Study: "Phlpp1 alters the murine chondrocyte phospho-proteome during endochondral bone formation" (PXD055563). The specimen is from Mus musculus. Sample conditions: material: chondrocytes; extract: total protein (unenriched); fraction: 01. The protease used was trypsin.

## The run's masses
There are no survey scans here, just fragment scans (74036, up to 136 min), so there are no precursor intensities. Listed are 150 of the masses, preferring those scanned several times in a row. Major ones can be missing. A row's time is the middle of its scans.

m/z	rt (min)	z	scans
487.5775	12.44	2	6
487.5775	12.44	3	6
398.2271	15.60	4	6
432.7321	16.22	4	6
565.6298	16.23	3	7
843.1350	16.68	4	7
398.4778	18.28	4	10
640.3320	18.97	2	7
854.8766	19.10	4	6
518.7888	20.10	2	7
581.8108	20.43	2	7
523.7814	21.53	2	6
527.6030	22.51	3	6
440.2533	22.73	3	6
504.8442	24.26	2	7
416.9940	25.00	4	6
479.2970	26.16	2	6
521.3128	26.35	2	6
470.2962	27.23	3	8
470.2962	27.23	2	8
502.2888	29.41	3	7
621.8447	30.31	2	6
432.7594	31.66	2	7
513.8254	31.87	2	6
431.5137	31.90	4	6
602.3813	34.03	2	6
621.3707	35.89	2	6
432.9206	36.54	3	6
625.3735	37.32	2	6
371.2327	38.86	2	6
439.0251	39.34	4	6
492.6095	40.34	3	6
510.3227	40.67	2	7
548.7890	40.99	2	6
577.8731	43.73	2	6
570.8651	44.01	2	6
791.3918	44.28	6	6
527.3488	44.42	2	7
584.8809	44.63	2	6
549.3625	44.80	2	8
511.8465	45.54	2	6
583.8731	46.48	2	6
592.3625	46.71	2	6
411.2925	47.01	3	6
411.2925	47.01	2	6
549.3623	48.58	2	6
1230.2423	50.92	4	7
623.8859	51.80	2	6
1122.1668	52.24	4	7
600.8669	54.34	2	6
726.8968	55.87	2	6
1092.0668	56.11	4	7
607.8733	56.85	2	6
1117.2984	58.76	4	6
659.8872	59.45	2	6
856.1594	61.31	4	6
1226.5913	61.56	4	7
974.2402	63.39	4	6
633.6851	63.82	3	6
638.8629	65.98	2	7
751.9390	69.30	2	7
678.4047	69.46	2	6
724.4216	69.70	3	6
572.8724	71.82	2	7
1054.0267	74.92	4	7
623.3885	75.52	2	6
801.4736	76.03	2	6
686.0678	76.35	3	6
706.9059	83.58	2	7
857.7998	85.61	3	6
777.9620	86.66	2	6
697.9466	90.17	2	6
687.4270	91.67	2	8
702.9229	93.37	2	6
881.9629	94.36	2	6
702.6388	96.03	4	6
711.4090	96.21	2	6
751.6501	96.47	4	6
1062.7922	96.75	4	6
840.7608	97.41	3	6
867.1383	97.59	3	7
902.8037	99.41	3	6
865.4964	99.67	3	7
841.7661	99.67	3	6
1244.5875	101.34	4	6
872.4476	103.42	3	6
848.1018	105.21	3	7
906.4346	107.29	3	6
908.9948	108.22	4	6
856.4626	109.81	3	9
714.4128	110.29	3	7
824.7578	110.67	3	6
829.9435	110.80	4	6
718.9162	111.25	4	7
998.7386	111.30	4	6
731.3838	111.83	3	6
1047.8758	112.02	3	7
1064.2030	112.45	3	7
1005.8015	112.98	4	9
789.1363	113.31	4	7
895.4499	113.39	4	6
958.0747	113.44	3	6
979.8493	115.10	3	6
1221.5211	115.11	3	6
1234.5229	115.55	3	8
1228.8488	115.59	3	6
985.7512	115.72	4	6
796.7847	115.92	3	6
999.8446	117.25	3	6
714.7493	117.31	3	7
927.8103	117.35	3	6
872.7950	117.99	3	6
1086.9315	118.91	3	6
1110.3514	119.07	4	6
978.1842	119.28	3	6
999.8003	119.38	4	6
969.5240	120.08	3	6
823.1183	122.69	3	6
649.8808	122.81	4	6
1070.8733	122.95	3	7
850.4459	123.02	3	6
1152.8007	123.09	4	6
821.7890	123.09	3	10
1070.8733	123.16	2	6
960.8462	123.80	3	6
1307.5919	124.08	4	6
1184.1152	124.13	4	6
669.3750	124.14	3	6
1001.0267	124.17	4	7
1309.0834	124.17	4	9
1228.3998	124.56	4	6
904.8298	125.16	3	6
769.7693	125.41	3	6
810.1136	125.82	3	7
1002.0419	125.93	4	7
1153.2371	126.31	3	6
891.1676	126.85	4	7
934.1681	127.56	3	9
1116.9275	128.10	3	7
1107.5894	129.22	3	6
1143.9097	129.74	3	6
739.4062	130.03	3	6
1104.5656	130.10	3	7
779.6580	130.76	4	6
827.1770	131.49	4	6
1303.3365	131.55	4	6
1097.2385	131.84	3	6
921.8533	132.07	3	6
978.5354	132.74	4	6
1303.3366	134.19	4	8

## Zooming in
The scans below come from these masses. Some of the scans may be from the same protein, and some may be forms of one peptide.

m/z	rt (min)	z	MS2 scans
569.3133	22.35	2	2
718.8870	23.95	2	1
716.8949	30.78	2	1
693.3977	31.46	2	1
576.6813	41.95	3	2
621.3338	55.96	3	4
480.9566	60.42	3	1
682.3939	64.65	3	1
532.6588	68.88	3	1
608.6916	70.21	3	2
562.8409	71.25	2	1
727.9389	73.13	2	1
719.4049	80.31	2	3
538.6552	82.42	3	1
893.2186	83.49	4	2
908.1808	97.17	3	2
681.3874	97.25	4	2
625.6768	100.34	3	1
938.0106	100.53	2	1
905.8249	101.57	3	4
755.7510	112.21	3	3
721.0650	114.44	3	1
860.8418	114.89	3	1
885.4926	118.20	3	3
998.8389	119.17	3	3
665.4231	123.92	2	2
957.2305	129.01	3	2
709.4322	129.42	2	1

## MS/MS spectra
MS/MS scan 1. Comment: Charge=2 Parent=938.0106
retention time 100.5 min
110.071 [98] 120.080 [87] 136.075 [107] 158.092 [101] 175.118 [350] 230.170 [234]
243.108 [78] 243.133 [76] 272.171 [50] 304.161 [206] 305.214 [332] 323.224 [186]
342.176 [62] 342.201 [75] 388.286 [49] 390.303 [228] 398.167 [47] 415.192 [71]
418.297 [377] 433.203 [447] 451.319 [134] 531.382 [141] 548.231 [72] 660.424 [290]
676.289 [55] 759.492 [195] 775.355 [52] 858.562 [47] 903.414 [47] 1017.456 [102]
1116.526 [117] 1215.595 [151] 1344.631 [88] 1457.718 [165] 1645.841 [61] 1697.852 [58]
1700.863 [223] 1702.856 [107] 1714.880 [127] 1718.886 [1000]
Candidate: [TMTpro]-ILEVVNQVQDEER
Confidence: secure, 99%
Peak assignments:
158.092 → y1-17
175.118 → y1
243.108 → int(NQ)
243.133 → int(LE)
304.161 → y2
305.214 → whole tag
342.176 → int(VNQ)
342.201 → int(LEV)
390.303 → a1
415.192 → y3-18
418.297 → b1
433.203 → y3
531.382 → b2
548.231 → y4
660.424 → b3
676.289 → y5
759.492 → b4
775.355 → y6
858.562 → b5
903.414 → y7
1017.456 → y8
1116.526 → y9
1215.595 → y10
1344.631 → y11
1457.718 → y12

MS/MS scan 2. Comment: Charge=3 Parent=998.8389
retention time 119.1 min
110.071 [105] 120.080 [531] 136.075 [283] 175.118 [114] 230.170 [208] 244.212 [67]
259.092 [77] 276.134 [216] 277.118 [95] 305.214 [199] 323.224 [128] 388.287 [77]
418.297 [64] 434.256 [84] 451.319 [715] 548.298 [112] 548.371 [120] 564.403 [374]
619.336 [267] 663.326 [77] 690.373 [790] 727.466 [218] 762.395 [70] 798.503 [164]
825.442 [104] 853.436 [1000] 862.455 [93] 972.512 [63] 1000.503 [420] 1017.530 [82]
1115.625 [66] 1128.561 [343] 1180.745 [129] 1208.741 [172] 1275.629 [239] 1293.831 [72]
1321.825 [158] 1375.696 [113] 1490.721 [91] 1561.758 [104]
Candidate: [TMTpro]-ENAAYFQFFEEAQSTEAYLK[TMTpro]
Confidence: secure, 99%
Peak assignments:
120.080 → immonium F
136.075 → immonium Y
259.092 → int(EE)
276.134 → int(FQ)
277.118 → int(FE)
305.214 → whole tag
434.256 → b1
451.319 → y1
548.298 → b2
564.403 → y2
619.336 → b3
690.373 → b4
727.466 → y3
798.503 → y4
825.442 → a5
853.436 → b5
972.512 → a6
1000.503 → b6
1115.625 → y7
1128.561 → b7
1275.629 → b8

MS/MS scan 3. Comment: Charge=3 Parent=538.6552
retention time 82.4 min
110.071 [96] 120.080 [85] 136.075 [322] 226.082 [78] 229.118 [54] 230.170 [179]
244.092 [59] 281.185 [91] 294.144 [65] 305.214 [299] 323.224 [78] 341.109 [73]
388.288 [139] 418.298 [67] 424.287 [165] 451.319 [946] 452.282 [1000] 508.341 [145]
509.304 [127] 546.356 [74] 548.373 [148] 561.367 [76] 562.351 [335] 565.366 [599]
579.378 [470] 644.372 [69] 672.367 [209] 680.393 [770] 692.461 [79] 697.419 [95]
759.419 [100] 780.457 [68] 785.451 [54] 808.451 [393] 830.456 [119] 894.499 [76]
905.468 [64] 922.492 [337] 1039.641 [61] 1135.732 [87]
Candidate: [TMTpro]-FLDQNLQK[TMTpro]
Confidence: secure, 99%
Peak assignments:
120.080 → immonium F
229.118 → int(LD)
244.092 → int(DQ)
305.214 → whole tag
424.287 → a1
451.319 → y1
452.282 → b1
561.367 → y2-18
562.351 → y2-17
565.366 → b2
579.378 → y2
680.393 → b3
692.461 → y3
780.457 → a4
808.451 → b4
894.499 → a5
905.468 → b5-17
922.492 → b5

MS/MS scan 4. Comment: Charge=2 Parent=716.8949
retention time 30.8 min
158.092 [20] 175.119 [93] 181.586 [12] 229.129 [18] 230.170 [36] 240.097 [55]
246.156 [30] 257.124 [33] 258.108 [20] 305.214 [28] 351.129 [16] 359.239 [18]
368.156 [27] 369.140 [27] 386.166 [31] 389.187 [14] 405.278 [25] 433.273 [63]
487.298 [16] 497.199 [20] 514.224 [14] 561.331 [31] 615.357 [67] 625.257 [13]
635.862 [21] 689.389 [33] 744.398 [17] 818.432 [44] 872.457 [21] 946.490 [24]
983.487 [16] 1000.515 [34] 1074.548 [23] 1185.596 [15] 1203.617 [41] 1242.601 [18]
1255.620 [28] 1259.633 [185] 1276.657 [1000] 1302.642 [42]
Candidate: [TMTpro]-QQQEQQLAR
Confidence: secure, 99%
Peak assignments:
158.092 → y1-17
175.119 → y1
229.129 → y2-17
246.156 → y2
305.214 → whole tag
359.239 → y3
368.156 → int(QQE-18)
386.166 → int(QQE)
405.278 → a1
433.273 → b1
487.298 → y4
514.224 → int(QQEQ)
561.331 → b2
615.357 → y5
689.389 → b3
744.398 → y6
818.432 → b4
872.457 → y7
946.490 → b5
983.487 → y8-17
1000.515 → y8
1074.548 → b6

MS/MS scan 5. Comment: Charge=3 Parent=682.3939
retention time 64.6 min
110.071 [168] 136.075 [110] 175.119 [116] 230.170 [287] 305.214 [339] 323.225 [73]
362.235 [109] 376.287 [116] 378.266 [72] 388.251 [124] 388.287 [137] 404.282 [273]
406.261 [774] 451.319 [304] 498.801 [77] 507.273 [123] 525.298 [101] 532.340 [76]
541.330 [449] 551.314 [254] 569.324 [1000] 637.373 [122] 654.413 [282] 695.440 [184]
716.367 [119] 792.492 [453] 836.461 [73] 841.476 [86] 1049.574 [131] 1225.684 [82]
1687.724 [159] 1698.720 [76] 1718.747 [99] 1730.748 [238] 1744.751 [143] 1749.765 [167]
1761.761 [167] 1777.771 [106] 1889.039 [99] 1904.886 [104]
Candidate: [TMTpro]-SDGK[TMTpro]PC[Carbamidomethyl]PPFK[TMTpro]
Confidence: secure, 99%
Peak assignments:
305.214 → whole tag
451.319 → y1
498.801 → b4^2
507.273 → b2
695.440 → y3
792.492 → y4
1049.574 → y6

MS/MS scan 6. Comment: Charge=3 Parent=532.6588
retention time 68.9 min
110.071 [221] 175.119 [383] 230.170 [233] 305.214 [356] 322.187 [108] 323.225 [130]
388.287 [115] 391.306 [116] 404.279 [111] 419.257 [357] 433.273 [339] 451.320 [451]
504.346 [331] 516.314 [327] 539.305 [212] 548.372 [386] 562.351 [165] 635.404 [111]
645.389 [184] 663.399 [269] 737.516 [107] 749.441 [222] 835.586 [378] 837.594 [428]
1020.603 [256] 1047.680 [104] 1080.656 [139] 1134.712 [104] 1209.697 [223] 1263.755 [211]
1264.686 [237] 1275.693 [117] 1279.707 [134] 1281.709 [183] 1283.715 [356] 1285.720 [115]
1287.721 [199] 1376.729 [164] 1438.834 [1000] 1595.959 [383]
Candidate: [TMTpro]-DLK[TMTpro]DEIVR
Confidence: probable, 90%
Peak assignments:
175.119 → y1
305.214 → whole tag
516.314 → y4
1080.656 → b4
1209.697 → b5
1595.959 → p

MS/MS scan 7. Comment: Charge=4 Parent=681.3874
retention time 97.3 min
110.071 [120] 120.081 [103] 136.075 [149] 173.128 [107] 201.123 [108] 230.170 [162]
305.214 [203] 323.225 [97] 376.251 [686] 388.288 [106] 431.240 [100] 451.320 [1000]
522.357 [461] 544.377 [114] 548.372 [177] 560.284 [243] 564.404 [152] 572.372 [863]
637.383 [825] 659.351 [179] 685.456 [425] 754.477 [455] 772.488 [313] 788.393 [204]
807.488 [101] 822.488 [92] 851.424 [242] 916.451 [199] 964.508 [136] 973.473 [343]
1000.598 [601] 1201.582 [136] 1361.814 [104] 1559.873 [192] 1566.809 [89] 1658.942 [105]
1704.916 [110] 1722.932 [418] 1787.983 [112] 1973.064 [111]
Candidate: [TMTpro]-APVLSIDPPVHEVEQGIDAK[TMTpro]
Confidence: secure, 99%
Peak assignments:
110.071 → immonium H
173.128 → int(LS-28)
201.123 → int(LS)
305.214 → whole tag
376.251 → b1
431.240 → int(PPVH)
451.320 → y1
522.357 → y2
544.377 → a3
560.284 → int(PPVHE)
572.372 → b3
637.383 → y3
659.351 → int(PPVHEV)
685.456 → b4
754.477 → b5-18
772.488 → b5
807.488 → y5
1000.598 → b7
1559.873 → b12
1658.942 → b13
1704.916 → y13-18
1722.932 → y13
1787.983 → b14
1973.064 → b16

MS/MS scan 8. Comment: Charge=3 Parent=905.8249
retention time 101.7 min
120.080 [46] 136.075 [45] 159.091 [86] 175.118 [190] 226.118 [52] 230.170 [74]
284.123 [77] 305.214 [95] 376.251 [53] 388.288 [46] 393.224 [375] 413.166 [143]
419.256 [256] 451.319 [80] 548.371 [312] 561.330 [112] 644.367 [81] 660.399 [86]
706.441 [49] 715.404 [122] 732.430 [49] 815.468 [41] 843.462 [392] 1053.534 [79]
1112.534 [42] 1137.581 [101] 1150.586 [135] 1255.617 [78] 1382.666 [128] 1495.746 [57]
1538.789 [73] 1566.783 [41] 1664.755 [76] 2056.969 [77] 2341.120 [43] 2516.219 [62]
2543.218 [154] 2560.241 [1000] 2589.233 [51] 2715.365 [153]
Candidate: [TMTpro]-NPQAQPGEEWLQVDLGTPK[TMTpro]
Confidence: probable, 90%
Peak assignments:
159.091 → immonium W
284.123 → int(PGE)
305.214 → whole tag
413.166 → int(PGEE)
419.256 → b1
451.319 → y1
548.371 → y2
644.367 → b3
706.441 → y4
715.404 → b4
815.468 → a5
843.462 → b5
1255.617 → b9

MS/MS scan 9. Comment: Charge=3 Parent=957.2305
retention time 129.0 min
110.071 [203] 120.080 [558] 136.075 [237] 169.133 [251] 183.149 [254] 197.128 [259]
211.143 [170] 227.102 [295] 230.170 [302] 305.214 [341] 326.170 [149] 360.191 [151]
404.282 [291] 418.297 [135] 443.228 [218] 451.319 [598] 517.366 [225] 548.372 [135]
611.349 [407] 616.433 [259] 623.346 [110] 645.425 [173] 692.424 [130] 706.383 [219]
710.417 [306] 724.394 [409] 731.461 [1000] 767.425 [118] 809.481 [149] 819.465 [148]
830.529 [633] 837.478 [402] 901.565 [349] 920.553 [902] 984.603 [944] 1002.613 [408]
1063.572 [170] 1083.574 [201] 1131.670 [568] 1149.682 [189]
Candidate: [TMTpro]-VLVDVATFPVYTVGAIPIVC[Carbamidomethyl]K[TMTpro]
Confidence: secure, 99%
Peak assignments:
120.080 → immonium F
136.075 → immonium Y
169.133 → int(PV-28)
183.149 → int(IP-28)
197.128 → int(PV)
211.143 → int(IP)
305.214 → whole tag
360.191 → int(PVY)
404.282 → b1
451.319 → y1
517.366 → b2
611.349 → y2
616.433 → b3
710.417 → y3
731.461 → b4
830.529 → b5
901.565 → b6
920.553 → y5
984.603 → b7-18
1002.613 → b7
1131.670 → b8-18
1149.682 → b8

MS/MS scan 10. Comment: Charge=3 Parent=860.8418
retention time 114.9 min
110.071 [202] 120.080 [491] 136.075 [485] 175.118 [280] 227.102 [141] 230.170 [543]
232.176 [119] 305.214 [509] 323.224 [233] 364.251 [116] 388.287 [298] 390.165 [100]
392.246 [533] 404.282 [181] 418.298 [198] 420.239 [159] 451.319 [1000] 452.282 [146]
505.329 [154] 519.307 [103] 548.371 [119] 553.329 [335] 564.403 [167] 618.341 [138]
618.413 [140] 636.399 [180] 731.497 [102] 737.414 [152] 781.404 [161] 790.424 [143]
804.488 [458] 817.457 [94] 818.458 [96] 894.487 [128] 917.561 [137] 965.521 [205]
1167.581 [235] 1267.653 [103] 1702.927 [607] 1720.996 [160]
Candidate: [TMTpro]-SPEYLSLFIDDK[TMTpro]LK[TMTpro]
Confidence: probable, 90%
Peak assignments:
120.080 → immonium F
136.075 → immonium Y
305.214 → whole tag
364.251 → a1
390.165 → int(PEY)
392.246 → b1
451.319 → y1
564.403 → y2
618.341 → b3
781.404 → b4
894.487 → b5

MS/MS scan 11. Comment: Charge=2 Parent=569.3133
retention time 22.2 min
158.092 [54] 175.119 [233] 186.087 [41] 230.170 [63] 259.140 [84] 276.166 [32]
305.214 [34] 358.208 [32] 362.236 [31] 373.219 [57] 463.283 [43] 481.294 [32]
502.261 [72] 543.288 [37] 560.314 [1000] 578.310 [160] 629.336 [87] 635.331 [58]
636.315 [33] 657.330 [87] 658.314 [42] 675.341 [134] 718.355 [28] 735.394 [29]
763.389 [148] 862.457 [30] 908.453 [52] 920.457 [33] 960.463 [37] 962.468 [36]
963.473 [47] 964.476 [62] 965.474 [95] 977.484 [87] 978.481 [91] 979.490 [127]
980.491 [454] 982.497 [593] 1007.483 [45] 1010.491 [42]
Candidate: [TMTpro]-GTN[Deamidated]GQVTR
Confidence: secure, 99%
Peak assignments:
158.092 → y1-17
175.119 → y1
186.087 → int(GQ)
259.140 → y2-17
276.166 → y2
305.214 → whole tag
358.208 → y3-17
362.236 → b1
463.283 → b2
543.288 → y5-17
560.314 → y5
578.310 → b3
635.331 → b4
657.330 → y6-18
658.314 → y6-17
675.341 → y6
735.394 → a5
763.389 → b5
862.457 → b6

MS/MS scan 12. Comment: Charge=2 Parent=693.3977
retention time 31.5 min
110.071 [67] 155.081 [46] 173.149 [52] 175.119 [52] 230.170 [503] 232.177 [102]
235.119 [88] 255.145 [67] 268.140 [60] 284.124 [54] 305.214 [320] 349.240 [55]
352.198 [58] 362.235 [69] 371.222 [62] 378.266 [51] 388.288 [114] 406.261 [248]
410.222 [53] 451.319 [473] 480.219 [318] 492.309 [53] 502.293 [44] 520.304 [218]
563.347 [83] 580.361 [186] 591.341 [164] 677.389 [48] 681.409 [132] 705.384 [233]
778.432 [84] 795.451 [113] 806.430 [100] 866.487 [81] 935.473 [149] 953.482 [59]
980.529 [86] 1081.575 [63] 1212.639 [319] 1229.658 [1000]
Candidate: [TMTpro]-TNANTEK[TMTpro]
Confidence: secure, 99%
Peak assignments:
305.214 → whole tag
378.266 → a1
406.261 → b1
451.319 → y1
492.309 → a2
502.293 → b2-18
520.304 → b2
563.347 → a3
580.361 → y2
591.341 → b3
677.389 → a4
681.409 → y3
705.384 → b4
778.432 → y4-17
795.451 → y4
806.430 → b5
866.487 → y5
935.473 → b6
980.529 → y6

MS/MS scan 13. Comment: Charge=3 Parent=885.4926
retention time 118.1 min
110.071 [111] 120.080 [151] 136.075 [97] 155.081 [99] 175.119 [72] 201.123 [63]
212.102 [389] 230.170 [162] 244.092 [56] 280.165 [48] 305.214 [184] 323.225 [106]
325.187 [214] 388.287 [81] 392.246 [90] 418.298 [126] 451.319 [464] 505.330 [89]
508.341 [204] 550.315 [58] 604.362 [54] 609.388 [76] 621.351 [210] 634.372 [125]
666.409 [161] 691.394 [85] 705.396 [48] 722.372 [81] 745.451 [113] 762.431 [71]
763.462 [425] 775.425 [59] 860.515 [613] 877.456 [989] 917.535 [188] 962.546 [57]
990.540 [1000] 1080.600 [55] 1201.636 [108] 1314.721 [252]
Candidate: [TMTpro]-SLEGADLPNLLFYGPPGTGK[TMTpro]
Confidence: secure, 99%
Peak assignments:
120.080 → immonium F
136.075 → immonium Y
155.081 → int(GP)
212.102 → int(PN)
244.092 → int(GAD)
305.214 → whole tag
325.187 → int(LPN)
392.246 → b1
451.319 → y1
505.330 → b2
508.341 → y2
609.388 → y3
634.372 → b3
666.409 → y4
691.394 → b4
745.451 → y5-18
762.431 → b5
763.462 → y5
860.515 → y6
877.456 → b6
917.535 → y7
962.546 → a7
990.540 → b7
1080.600 → y8
1201.636 → b9
1314.721 → b10

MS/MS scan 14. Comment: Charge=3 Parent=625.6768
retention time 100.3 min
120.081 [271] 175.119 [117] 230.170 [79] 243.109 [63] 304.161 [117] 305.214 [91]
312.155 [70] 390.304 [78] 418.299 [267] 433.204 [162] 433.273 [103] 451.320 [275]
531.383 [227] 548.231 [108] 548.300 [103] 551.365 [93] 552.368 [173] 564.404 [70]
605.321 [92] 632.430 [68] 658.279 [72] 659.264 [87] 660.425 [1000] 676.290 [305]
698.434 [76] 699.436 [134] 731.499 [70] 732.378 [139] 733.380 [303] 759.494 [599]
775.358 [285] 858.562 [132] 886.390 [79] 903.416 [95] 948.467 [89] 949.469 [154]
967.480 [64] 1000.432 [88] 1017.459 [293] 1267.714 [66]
The same neutral mass as scan 1, in a different charge state and at about the same time. Shared peaks include scan 1's y1, y2, y3, y4, y5, y6, y7 and y8.
Candidate: [TMTpro]-ILEVVNQVQDEER
Confidence: secure, 99%
Peak assignments:
175.119 → y1
243.109 → int(NQ)
304.161 → y2
305.214 → whole tag
390.304 → a1
418.299 → b1
433.204 → y3
531.383 → b2
548.231 → y4
632.430 → a3
658.279 → y5-18
659.264 → y5-17
660.425 → b3
676.290 → y5
731.499 → a4
759.494 → b4
775.358 → y6
858.562 → b5
886.390 → y7-17
903.416 → y7
1000.432 → y8-17
1017.459 → y8

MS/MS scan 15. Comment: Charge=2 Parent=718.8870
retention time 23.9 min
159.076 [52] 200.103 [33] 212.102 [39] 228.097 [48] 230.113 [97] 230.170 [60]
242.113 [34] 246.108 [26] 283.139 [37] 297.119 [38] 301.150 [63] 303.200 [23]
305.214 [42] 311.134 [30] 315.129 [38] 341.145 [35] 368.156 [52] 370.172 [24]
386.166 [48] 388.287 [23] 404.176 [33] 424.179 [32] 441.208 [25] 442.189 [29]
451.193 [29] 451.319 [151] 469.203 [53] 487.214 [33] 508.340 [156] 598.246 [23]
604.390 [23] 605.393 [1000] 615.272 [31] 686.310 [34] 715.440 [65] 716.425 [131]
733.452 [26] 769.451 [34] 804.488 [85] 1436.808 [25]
Candidate: unknown

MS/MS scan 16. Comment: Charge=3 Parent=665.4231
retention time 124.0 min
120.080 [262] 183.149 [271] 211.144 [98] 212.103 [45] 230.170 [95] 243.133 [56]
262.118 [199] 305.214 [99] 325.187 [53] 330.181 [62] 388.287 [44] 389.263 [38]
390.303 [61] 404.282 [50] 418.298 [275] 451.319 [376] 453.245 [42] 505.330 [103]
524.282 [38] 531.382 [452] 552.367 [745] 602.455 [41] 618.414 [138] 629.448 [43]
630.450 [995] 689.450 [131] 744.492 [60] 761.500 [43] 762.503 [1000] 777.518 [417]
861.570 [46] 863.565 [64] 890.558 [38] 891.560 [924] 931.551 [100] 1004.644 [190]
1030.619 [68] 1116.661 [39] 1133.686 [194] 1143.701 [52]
Candidate: [TMTpro]-ILVFNIEVPITK[TMTpro]
Confidence: secure, 99%
Peak assignments:
120.080 → immonium F
183.149 → int(PI-28)
211.144 → int(PI)
243.133 → int(IE)
262.118 → int(FN)
305.214 → whole tag
390.303 → a1
418.298 → b1
451.319 → y1
531.382 → b2
552.367 → y2
602.455 → a3
630.450 → b3
744.492 → y4-18
762.503 → y4
777.518 → b4
861.570 → y5
863.565 → a5
891.560 → b5
1004.644 → b6
1116.661 → b7-17
1133.686 → b7

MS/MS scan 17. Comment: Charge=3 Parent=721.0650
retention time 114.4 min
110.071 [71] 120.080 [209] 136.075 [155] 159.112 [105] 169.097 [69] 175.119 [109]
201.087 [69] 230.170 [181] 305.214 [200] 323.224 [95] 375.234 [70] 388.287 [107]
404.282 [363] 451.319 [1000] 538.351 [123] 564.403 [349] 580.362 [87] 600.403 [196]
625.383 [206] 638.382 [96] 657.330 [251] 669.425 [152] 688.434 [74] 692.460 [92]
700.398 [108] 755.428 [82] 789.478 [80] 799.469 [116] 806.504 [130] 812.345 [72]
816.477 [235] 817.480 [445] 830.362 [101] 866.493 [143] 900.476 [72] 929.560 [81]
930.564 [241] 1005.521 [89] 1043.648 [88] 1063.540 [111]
Candidate: SVQNDSQALAEVLNQLK[TMTpro]
Confidence: probable, 90%
Peak assignments:
159.112 → a2
169.097 → b2-18
305.214 → whole tag
451.319 → y1
564.403 → y2
692.460 → y3
789.478 → y4-17
806.504 → y4
812.345 → b8-18
830.362 → b8

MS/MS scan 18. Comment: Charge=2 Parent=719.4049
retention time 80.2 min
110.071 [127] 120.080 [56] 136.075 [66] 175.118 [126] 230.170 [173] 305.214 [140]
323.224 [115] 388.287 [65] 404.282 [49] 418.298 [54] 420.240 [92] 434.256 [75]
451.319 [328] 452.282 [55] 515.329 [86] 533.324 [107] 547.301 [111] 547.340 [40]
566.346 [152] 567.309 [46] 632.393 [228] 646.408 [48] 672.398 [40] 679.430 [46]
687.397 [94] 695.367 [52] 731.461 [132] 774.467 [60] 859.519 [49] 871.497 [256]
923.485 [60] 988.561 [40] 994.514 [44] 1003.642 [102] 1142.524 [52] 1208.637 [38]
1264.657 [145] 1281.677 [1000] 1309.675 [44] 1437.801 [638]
Candidate: [TMTpro]-FDGAVEAVAVR
Confidence: probable, 90%
Peak assignments:
120.080 → immonium F
175.118 → y1
305.214 → whole tag
452.282 → b1
515.329 → y5
567.309 → b2
695.367 → b4
871.497 → y9
923.485 → b6
994.514 → b7
1437.801 → p

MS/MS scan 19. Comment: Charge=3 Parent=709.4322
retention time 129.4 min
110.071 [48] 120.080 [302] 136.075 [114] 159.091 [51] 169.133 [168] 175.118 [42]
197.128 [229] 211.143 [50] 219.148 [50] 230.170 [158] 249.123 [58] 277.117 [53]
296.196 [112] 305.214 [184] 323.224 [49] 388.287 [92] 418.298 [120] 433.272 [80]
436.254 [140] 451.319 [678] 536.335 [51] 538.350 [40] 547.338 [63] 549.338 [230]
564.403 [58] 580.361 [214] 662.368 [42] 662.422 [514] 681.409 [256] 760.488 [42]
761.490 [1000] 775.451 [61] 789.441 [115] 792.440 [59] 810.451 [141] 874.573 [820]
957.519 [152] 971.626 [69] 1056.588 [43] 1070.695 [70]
Candidate: [TMTpro]-MILVLPVVFETEK[TMTpro]
Confidence: secure, 99%
Peak assignments:
120.080 → immonium F
169.133 → int(PV-28)
197.128 → int(PV)
211.143 → int(LP)
249.123 → int(FE-28)
277.117 → int(FE)
296.196 → int(PVV)
305.214 → whole tag
436.254 → b1
451.319 → y1
549.338 → b2
580.361 → y2
662.422 → b3
681.409 → y3
761.490 → b4
792.440 → y4-18
810.451 → y4
874.573 → b5
957.519 → y5
971.626 → b6
1056.588 → y6
1070.695 → b7

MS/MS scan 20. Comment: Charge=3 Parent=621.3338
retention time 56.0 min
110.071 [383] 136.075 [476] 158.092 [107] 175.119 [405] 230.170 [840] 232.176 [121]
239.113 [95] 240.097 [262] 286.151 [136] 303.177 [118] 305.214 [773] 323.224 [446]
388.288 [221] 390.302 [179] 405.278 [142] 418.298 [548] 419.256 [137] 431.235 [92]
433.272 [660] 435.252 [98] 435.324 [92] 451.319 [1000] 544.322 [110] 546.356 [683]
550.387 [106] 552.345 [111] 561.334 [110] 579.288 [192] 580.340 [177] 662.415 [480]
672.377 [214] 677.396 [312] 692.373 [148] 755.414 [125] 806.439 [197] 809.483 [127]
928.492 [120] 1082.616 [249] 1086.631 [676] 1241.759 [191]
Candidate: [TMTpro]-LQMEQQQQLQQR
Confidence: secure, 99%
Peak assignments:
158.092 → y1-17
175.119 → y1
286.151 → y2-17
303.177 → y2
305.214 → whole tag
390.302 → a1
418.298 → b1
431.235 → y3
544.322 → y4
546.356 → b2
672.377 → y5
677.396 → b3
806.439 → b4
928.492 → y7

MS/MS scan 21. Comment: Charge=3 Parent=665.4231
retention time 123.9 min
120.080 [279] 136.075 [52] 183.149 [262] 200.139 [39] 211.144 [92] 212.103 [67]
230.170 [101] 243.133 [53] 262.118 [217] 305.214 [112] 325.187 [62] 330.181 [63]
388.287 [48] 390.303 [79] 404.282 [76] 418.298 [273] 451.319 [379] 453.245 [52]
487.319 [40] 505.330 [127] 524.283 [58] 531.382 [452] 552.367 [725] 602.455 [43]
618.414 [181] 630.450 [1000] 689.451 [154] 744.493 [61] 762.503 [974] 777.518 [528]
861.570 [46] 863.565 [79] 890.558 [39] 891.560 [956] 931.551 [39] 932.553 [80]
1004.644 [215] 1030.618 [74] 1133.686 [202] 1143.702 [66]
Same precursor as scan 16 and at about the same time. Recurring here: scan 16's b4, b5, b6, b7, y1, y2, y4 and y5.
Candidate: [TMTpro]-ILVFNIEVPITK[TMTpro]
Confidence: secure, 99%
Peak assignments:
120.080 → immonium F
183.149 → int(PI-28)
211.144 → int(PI)
243.133 → int(IE)
262.118 → int(FN)
305.214 → whole tag
390.303 → a1
418.298 → b1
451.319 → y1
531.382 → b2
552.367 → y2
602.455 → a3
630.450 → b3
744.493 → y4-18
762.503 → y4
777.518 → b4
861.570 → y5
863.565 → a5
891.560 → b5
1004.644 → b6
1133.686 → b7

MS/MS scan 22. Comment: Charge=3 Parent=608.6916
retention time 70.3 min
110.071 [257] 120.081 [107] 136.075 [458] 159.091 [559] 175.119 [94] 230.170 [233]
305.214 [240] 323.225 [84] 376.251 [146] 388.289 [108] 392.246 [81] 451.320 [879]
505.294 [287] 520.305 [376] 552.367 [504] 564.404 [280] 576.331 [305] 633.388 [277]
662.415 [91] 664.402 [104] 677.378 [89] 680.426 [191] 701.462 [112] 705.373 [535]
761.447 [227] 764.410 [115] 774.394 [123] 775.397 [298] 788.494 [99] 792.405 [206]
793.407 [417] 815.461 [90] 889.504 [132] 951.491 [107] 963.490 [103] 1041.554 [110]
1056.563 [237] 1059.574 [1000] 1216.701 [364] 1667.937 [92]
Candidate: [TMTpro]-SQLQQFSHIK[TMTpro]
Confidence: secure, 99%
Peak assignments:
110.071 → immonium H
120.081 → immonium F
305.214 → whole tag
392.246 → b1
451.320 → y1
520.305 → b2
564.404 → y2
633.388 → b3
701.462 → y3
761.447 → b4
788.494 → y4
889.504 → b5
Likely co-fragmented peptide: [TMTpro]-AEAESWYQTK[TMTpro], charge 3, m/z 607.66; its peaks: b2 505.294, y2 552.367, b3 576.331, y3 680.426, b4 705.373, b5 792.405

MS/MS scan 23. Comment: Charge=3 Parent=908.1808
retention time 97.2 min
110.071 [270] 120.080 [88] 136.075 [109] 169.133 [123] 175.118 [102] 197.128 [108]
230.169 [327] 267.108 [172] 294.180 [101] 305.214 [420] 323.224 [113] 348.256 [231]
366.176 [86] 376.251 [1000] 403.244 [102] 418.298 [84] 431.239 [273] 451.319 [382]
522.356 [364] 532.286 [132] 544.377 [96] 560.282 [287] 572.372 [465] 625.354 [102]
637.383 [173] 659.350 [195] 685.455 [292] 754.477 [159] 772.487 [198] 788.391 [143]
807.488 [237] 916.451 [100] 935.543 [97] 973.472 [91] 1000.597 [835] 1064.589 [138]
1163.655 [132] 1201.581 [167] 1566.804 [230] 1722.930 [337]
The same neutral mass as scan 7, at another charge and at about the same time. Shared peaks include that scan's b4, b5, b7, y1, y2, y3, y5 and y13.
Candidate: [TMTpro]-APVLSIDPPVHEVEQGIDAK[TMTpro]
Confidence: secure, 99%
Peak assignments:
110.071 → immonium H
169.133 → int(PV-28)
197.128 → int(PV)
267.108 → int(HE)
294.180 → int(PPV)
305.214 → whole tag
348.256 → a1
366.176 → int(VHE)
376.251 → b1
431.239 → int(PPVH)
451.319 → y1
522.356 → y2
544.377 → a3
560.282 → int(PPVHE)
572.372 → b3
625.354 → int(PVLSID)
637.383 → y3
659.350 → int(PPVHEV)
685.455 → b4
754.477 → b5-18
772.487 → b5
807.488 → y5
935.543 → y6
1000.597 → b7
1064.589 → y7
1163.655 → y8
1722.930 → y13

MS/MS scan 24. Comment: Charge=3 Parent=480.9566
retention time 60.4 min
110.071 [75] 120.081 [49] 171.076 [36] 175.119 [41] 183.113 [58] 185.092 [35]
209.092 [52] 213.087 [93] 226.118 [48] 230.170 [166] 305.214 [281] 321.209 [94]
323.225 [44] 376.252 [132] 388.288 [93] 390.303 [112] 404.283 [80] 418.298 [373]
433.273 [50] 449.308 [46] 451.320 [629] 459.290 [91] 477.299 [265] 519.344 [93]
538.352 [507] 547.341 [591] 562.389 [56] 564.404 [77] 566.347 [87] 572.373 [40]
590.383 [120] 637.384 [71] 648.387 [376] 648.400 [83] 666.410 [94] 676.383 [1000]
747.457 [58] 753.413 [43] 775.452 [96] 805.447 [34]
Candidate: [TMTpro]-LEEVQSK[TMTpro]
Confidence: probable, 90%
Peak assignments:
305.214 → whole tag
390.303 → a1
418.298 → b1
451.320 → y1
519.344 → a2
538.352 → y2
547.341 → b2
648.387 → a3
648.400 → y3-18
666.410 → y3
676.383 → b3
747.457 → a4
775.452 → b4

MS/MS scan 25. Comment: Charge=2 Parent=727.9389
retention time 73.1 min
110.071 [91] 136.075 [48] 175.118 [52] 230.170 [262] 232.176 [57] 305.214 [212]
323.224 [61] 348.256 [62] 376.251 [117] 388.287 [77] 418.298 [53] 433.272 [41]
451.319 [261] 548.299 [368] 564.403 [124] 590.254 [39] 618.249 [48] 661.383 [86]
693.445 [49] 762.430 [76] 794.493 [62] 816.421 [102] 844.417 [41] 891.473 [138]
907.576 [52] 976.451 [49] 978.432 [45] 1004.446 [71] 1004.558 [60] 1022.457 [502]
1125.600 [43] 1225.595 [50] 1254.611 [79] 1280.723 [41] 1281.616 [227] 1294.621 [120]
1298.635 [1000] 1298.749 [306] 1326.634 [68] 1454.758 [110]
Candidate: [TMTpro]-AGDITELK[TMTpro]
Confidence: secure, 99%
Peak assignments:
305.214 → whole tag
348.256 → a1
376.251 → b1
433.272 → b2
451.319 → y1
548.299 → b3
564.403 → y2
661.383 → b4
693.445 → y3
762.430 → b5
794.493 → y4
891.473 → b6
907.576 → y5
1004.558 → b7

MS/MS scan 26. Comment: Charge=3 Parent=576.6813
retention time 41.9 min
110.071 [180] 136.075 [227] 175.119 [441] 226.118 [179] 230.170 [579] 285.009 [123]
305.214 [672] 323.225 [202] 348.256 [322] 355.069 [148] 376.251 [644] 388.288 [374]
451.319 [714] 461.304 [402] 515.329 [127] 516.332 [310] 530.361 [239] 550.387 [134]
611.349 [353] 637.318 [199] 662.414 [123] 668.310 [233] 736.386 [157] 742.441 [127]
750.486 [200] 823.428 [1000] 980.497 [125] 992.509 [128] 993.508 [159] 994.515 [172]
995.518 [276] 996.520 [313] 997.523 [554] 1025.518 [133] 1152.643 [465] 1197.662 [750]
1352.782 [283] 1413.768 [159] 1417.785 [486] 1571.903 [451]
Candidate: [TMTpro]-APK[TMTpro]PDC[Carbamidomethyl]K[TMTpro]
Confidence: probable, 95%
Peak assignments:
305.214 → whole tag
348.256 → a1
376.251 → b1
451.319 → y1
611.349 → y2
742.441 → int(PK[TMTpro]PD)
823.428 → y4
1352.782 → y6

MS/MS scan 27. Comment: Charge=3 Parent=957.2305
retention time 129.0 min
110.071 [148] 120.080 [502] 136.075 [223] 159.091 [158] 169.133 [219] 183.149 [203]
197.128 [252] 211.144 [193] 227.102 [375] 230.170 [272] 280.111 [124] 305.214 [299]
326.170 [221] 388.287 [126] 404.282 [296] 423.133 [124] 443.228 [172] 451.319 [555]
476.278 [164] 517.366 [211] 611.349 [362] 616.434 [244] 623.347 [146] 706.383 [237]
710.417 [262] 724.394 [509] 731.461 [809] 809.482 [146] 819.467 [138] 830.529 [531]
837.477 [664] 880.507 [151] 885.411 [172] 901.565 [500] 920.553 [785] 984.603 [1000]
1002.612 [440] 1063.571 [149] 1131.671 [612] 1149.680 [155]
The same precursor as scan 9 and at about the same time. Shared peaks include scan 9's b5, b6, b7, b8, y1, y2, y3 and y5.
Candidate: [TMTpro]-VLVDVATFPVYTVGAIPIVC[Carbamidomethyl]K[TMTpro]
Confidence: secure, 99%
Peak assignments:
120.080 → immonium F
136.075 → immonium Y
169.133 → int(PV-28)
183.149 → int(IP-28)
197.128 → int(PV)
211.144 → int(IP)
305.214 → whole tag
404.282 → b1
451.319 → y1
517.366 → b2
611.349 → y2
616.434 → b3
710.417 → y3
731.461 → b4
830.529 → b5
901.565 → b6
920.553 → y5
984.603 → b7-18
1002.612 → b7
1131.671 → b8-18
1149.680 → b8

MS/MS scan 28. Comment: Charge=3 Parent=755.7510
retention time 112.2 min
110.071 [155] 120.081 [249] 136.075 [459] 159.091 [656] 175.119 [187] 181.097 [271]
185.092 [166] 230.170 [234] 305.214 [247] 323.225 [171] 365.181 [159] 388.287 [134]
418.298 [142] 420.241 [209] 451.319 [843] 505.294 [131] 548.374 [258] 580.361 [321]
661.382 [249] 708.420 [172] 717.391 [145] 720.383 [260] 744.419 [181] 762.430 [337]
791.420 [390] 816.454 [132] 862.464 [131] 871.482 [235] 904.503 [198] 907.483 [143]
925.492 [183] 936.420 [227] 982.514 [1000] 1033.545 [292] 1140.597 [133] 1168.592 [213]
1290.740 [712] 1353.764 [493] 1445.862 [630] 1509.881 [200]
Candidate: [TMTpro]-DLQTYGWLLYQEK[TMTpro]
Confidence: secure, 99%
Peak assignments:
136.075 → immonium Y
159.091 → immonium W
305.214 → whole tag
420.241 → b1
451.319 → y1
580.361 → y2
661.382 → b3
708.420 → y3
744.419 → b4-18
762.430 → b4
871.482 → y4
907.483 → b5-18
925.492 → b5
982.514 → b6
1140.597 → a7
1168.592 → b7

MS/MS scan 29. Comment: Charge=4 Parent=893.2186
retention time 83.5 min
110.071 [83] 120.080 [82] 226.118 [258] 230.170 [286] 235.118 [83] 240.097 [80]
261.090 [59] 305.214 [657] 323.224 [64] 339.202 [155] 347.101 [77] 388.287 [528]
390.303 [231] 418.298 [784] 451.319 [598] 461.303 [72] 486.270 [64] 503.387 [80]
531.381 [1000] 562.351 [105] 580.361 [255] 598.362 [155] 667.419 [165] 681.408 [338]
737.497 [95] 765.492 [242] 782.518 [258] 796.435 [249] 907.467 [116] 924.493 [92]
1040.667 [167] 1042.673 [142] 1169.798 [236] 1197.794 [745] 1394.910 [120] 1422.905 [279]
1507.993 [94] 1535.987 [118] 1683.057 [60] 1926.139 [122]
Candidate: [TMTpro]-LLPHK[TMTpro]PQLFQDNC[Carbamidomethyl]GEMEQDTEK[TMTpro]
Confidence: secure, 99%
Peak assignments:
110.071 → immonium H
120.080 → immonium F
226.118 → int(PQ)
235.118 → int(PH)
261.090 → int(EM)
305.214 → whole tag
339.202 → int(PQL)
347.101 → int(C[Carbamidomethyl]GE)
390.303 → a1
418.298 → b1
451.319 → y1
486.270 → int(PQLF)
503.387 → a2
531.381 → b2
562.351 → y2-18
580.361 → y2
667.419 → int(PHK[TMTpro])
681.408 → y3
737.497 → a4
765.492 → b4
796.435 → y4
907.467 → y5-17
924.493 → y5
1169.798 → a5
1197.794 → b5
1394.910 → a7
1422.905 → b7
1507.993 → a8
1535.987 → b8
1683.057 → b9
1926.139 → b11

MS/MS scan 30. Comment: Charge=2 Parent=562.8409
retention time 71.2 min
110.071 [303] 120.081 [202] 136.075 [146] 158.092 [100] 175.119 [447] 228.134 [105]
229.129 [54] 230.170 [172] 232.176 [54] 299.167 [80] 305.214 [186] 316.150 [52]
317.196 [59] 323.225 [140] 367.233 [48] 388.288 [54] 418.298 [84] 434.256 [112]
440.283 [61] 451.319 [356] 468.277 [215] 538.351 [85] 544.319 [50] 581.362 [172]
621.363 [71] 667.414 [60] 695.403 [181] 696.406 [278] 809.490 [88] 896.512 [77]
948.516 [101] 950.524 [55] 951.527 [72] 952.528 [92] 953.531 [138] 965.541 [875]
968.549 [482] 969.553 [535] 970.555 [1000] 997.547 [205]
Candidate: [TMTpro]-YLNLAAR
Confidence: secure, 99%
Peak assignments:
136.075 → immonium Y
158.092 → y1-17
175.119 → y1
229.129 → y2-17
305.214 → whole tag
317.196 → y3
440.283 → a1
468.277 → b1
544.319 → y5
581.362 → b2
667.414 → a3
695.403 → b3

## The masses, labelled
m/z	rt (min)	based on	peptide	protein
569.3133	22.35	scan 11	[TMTpro]-GTN[Deamidated]GQVTR	Paip1
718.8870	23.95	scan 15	unknown	-
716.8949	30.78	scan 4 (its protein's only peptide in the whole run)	[TMTpro]-QQQEQQLAR	Tnrc6b (rests on one peptide)
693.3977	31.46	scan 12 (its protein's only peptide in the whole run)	[TMTpro]-TNANTEK[TMTpro]	Ddx19b (rests on one peptide)
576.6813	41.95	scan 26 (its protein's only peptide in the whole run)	[TMTpro]-APK[TMTpro]PDC[Carbamidomethyl]K[TMTpro]	Gorab (rests on one peptide)
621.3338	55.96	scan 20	[TMTpro]-LQMEQQQQLQQR	Tomm22
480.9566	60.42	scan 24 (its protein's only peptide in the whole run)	[TMTpro]-LEEVQSK[TMTpro]	Galk2 (rests on one peptide)
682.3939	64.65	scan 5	[TMTpro]-SDGK[TMTpro]PC[Carbamidomethyl]PPFK[TMTpro]	Rfc4
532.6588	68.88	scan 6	[TMTpro]-DLK[TMTpro]DEIVR	Dsp
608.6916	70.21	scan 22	[TMTpro]-SQLQQFSHIK[TMTpro]	Zc3h4
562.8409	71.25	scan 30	[TMTpro]-YLNLAAR	Dhx29
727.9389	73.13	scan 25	[TMTpro]-AGDITELK[TMTpro]	Edc3
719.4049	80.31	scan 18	[TMTpro]-FDGAVEAVAVR	Man1a2
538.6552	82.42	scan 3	[TMTpro]-FLDQNLQK[TMTpro]	Dsp
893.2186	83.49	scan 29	[TMTpro]-LLPHK[TMTpro]PQLFQDNC[Carbamidomethyl]GEMEQDTEK[TMTpro]	Endod1
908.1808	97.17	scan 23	[TMTpro]-APVLSIDPPVHEVEQGIDAK[TMTpro]	Edc3
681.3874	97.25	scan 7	[TMTpro]-APVLSIDPPVHEVEQGIDAK[TMTpro]	Edc3
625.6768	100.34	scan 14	[TMTpro]-ILEVVNQVQDEER	Endod1
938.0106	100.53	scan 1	[TMTpro]-ILEVVNQVQDEER	Endod1
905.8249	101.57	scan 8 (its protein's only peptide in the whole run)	[TMTpro]-NPQAQPGEEWLQVDLGTPK[TMTpro]	Nrp2 (rests on one peptide)
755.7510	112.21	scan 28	[TMTpro]-DLQTYGWLLYQEK[TMTpro]	Dhx29
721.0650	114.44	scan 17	SVQNDSQALAEVLNQLK[TMTpro]	Dsp
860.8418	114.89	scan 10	[TMTpro]-SPEYLSLFIDDK[TMTpro]LK[TMTpro]	Cul3
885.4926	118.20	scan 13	[TMTpro]-SLEGADLPNLLFYGPPGTGK[TMTpro]	Rfc4
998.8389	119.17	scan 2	[TMTpro]-ENAAYFQFFEEAQSTEAYLK[TMTpro]	Dsp
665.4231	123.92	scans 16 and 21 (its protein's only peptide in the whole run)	[TMTpro]-ILVFNIEVPITK[TMTpro]	Hbs1l (rests on one peptide)
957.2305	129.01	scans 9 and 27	[TMTpro]-VLVDVATFPVYTVGAIPIVC[Carbamidomethyl]K[TMTpro]	Endod1
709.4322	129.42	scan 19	[TMTpro]-MILVLPVVFETEK[TMTpro]	Tomm22

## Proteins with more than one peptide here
- Scans 1, 9, 14, 27 and 29: 3 peptides of Endonuclease domain-containing 1 protein (Endod1, Q8C522). These scans cover residues 257-278, 282-294 and 434-454 of its 501 residues.
- Scans 2, 3, 6 and 17: 4 peptides of Desmoplakin (Dsp, E9Q557). These scans cover residues 386-405, 723-739, 1069-1076 and 1260-1267 of its 2883 residues.
- Scans 5 and 13: 2 peptides of Replication factor C subunit 4 (Rfc4, Q99J62). These scans cover residues 65-84 and 136-145 of its 364 residues.
- Scans 7, 23 and 25: 2 peptides of Enhancer of mRNA-decapping protein 3 (Edc3, Q8K2D3). These scans cover residues 56-63 and 437-456 of its 508 residues.
- Scans 19 and 20: 2 peptides of Mitochondrial import receptor subunit TOM22 homolog (Tomm22, Q9CPQ3). These scans cover residues 93-117 of its 142 residues.
- Scans 28 and 30: 2 peptides of ATP-dependent RNA helicase DHX29 (Dhx29, Q6PGC1). These scans cover residues 262-268 and 1260-1272 of its 1365 residues.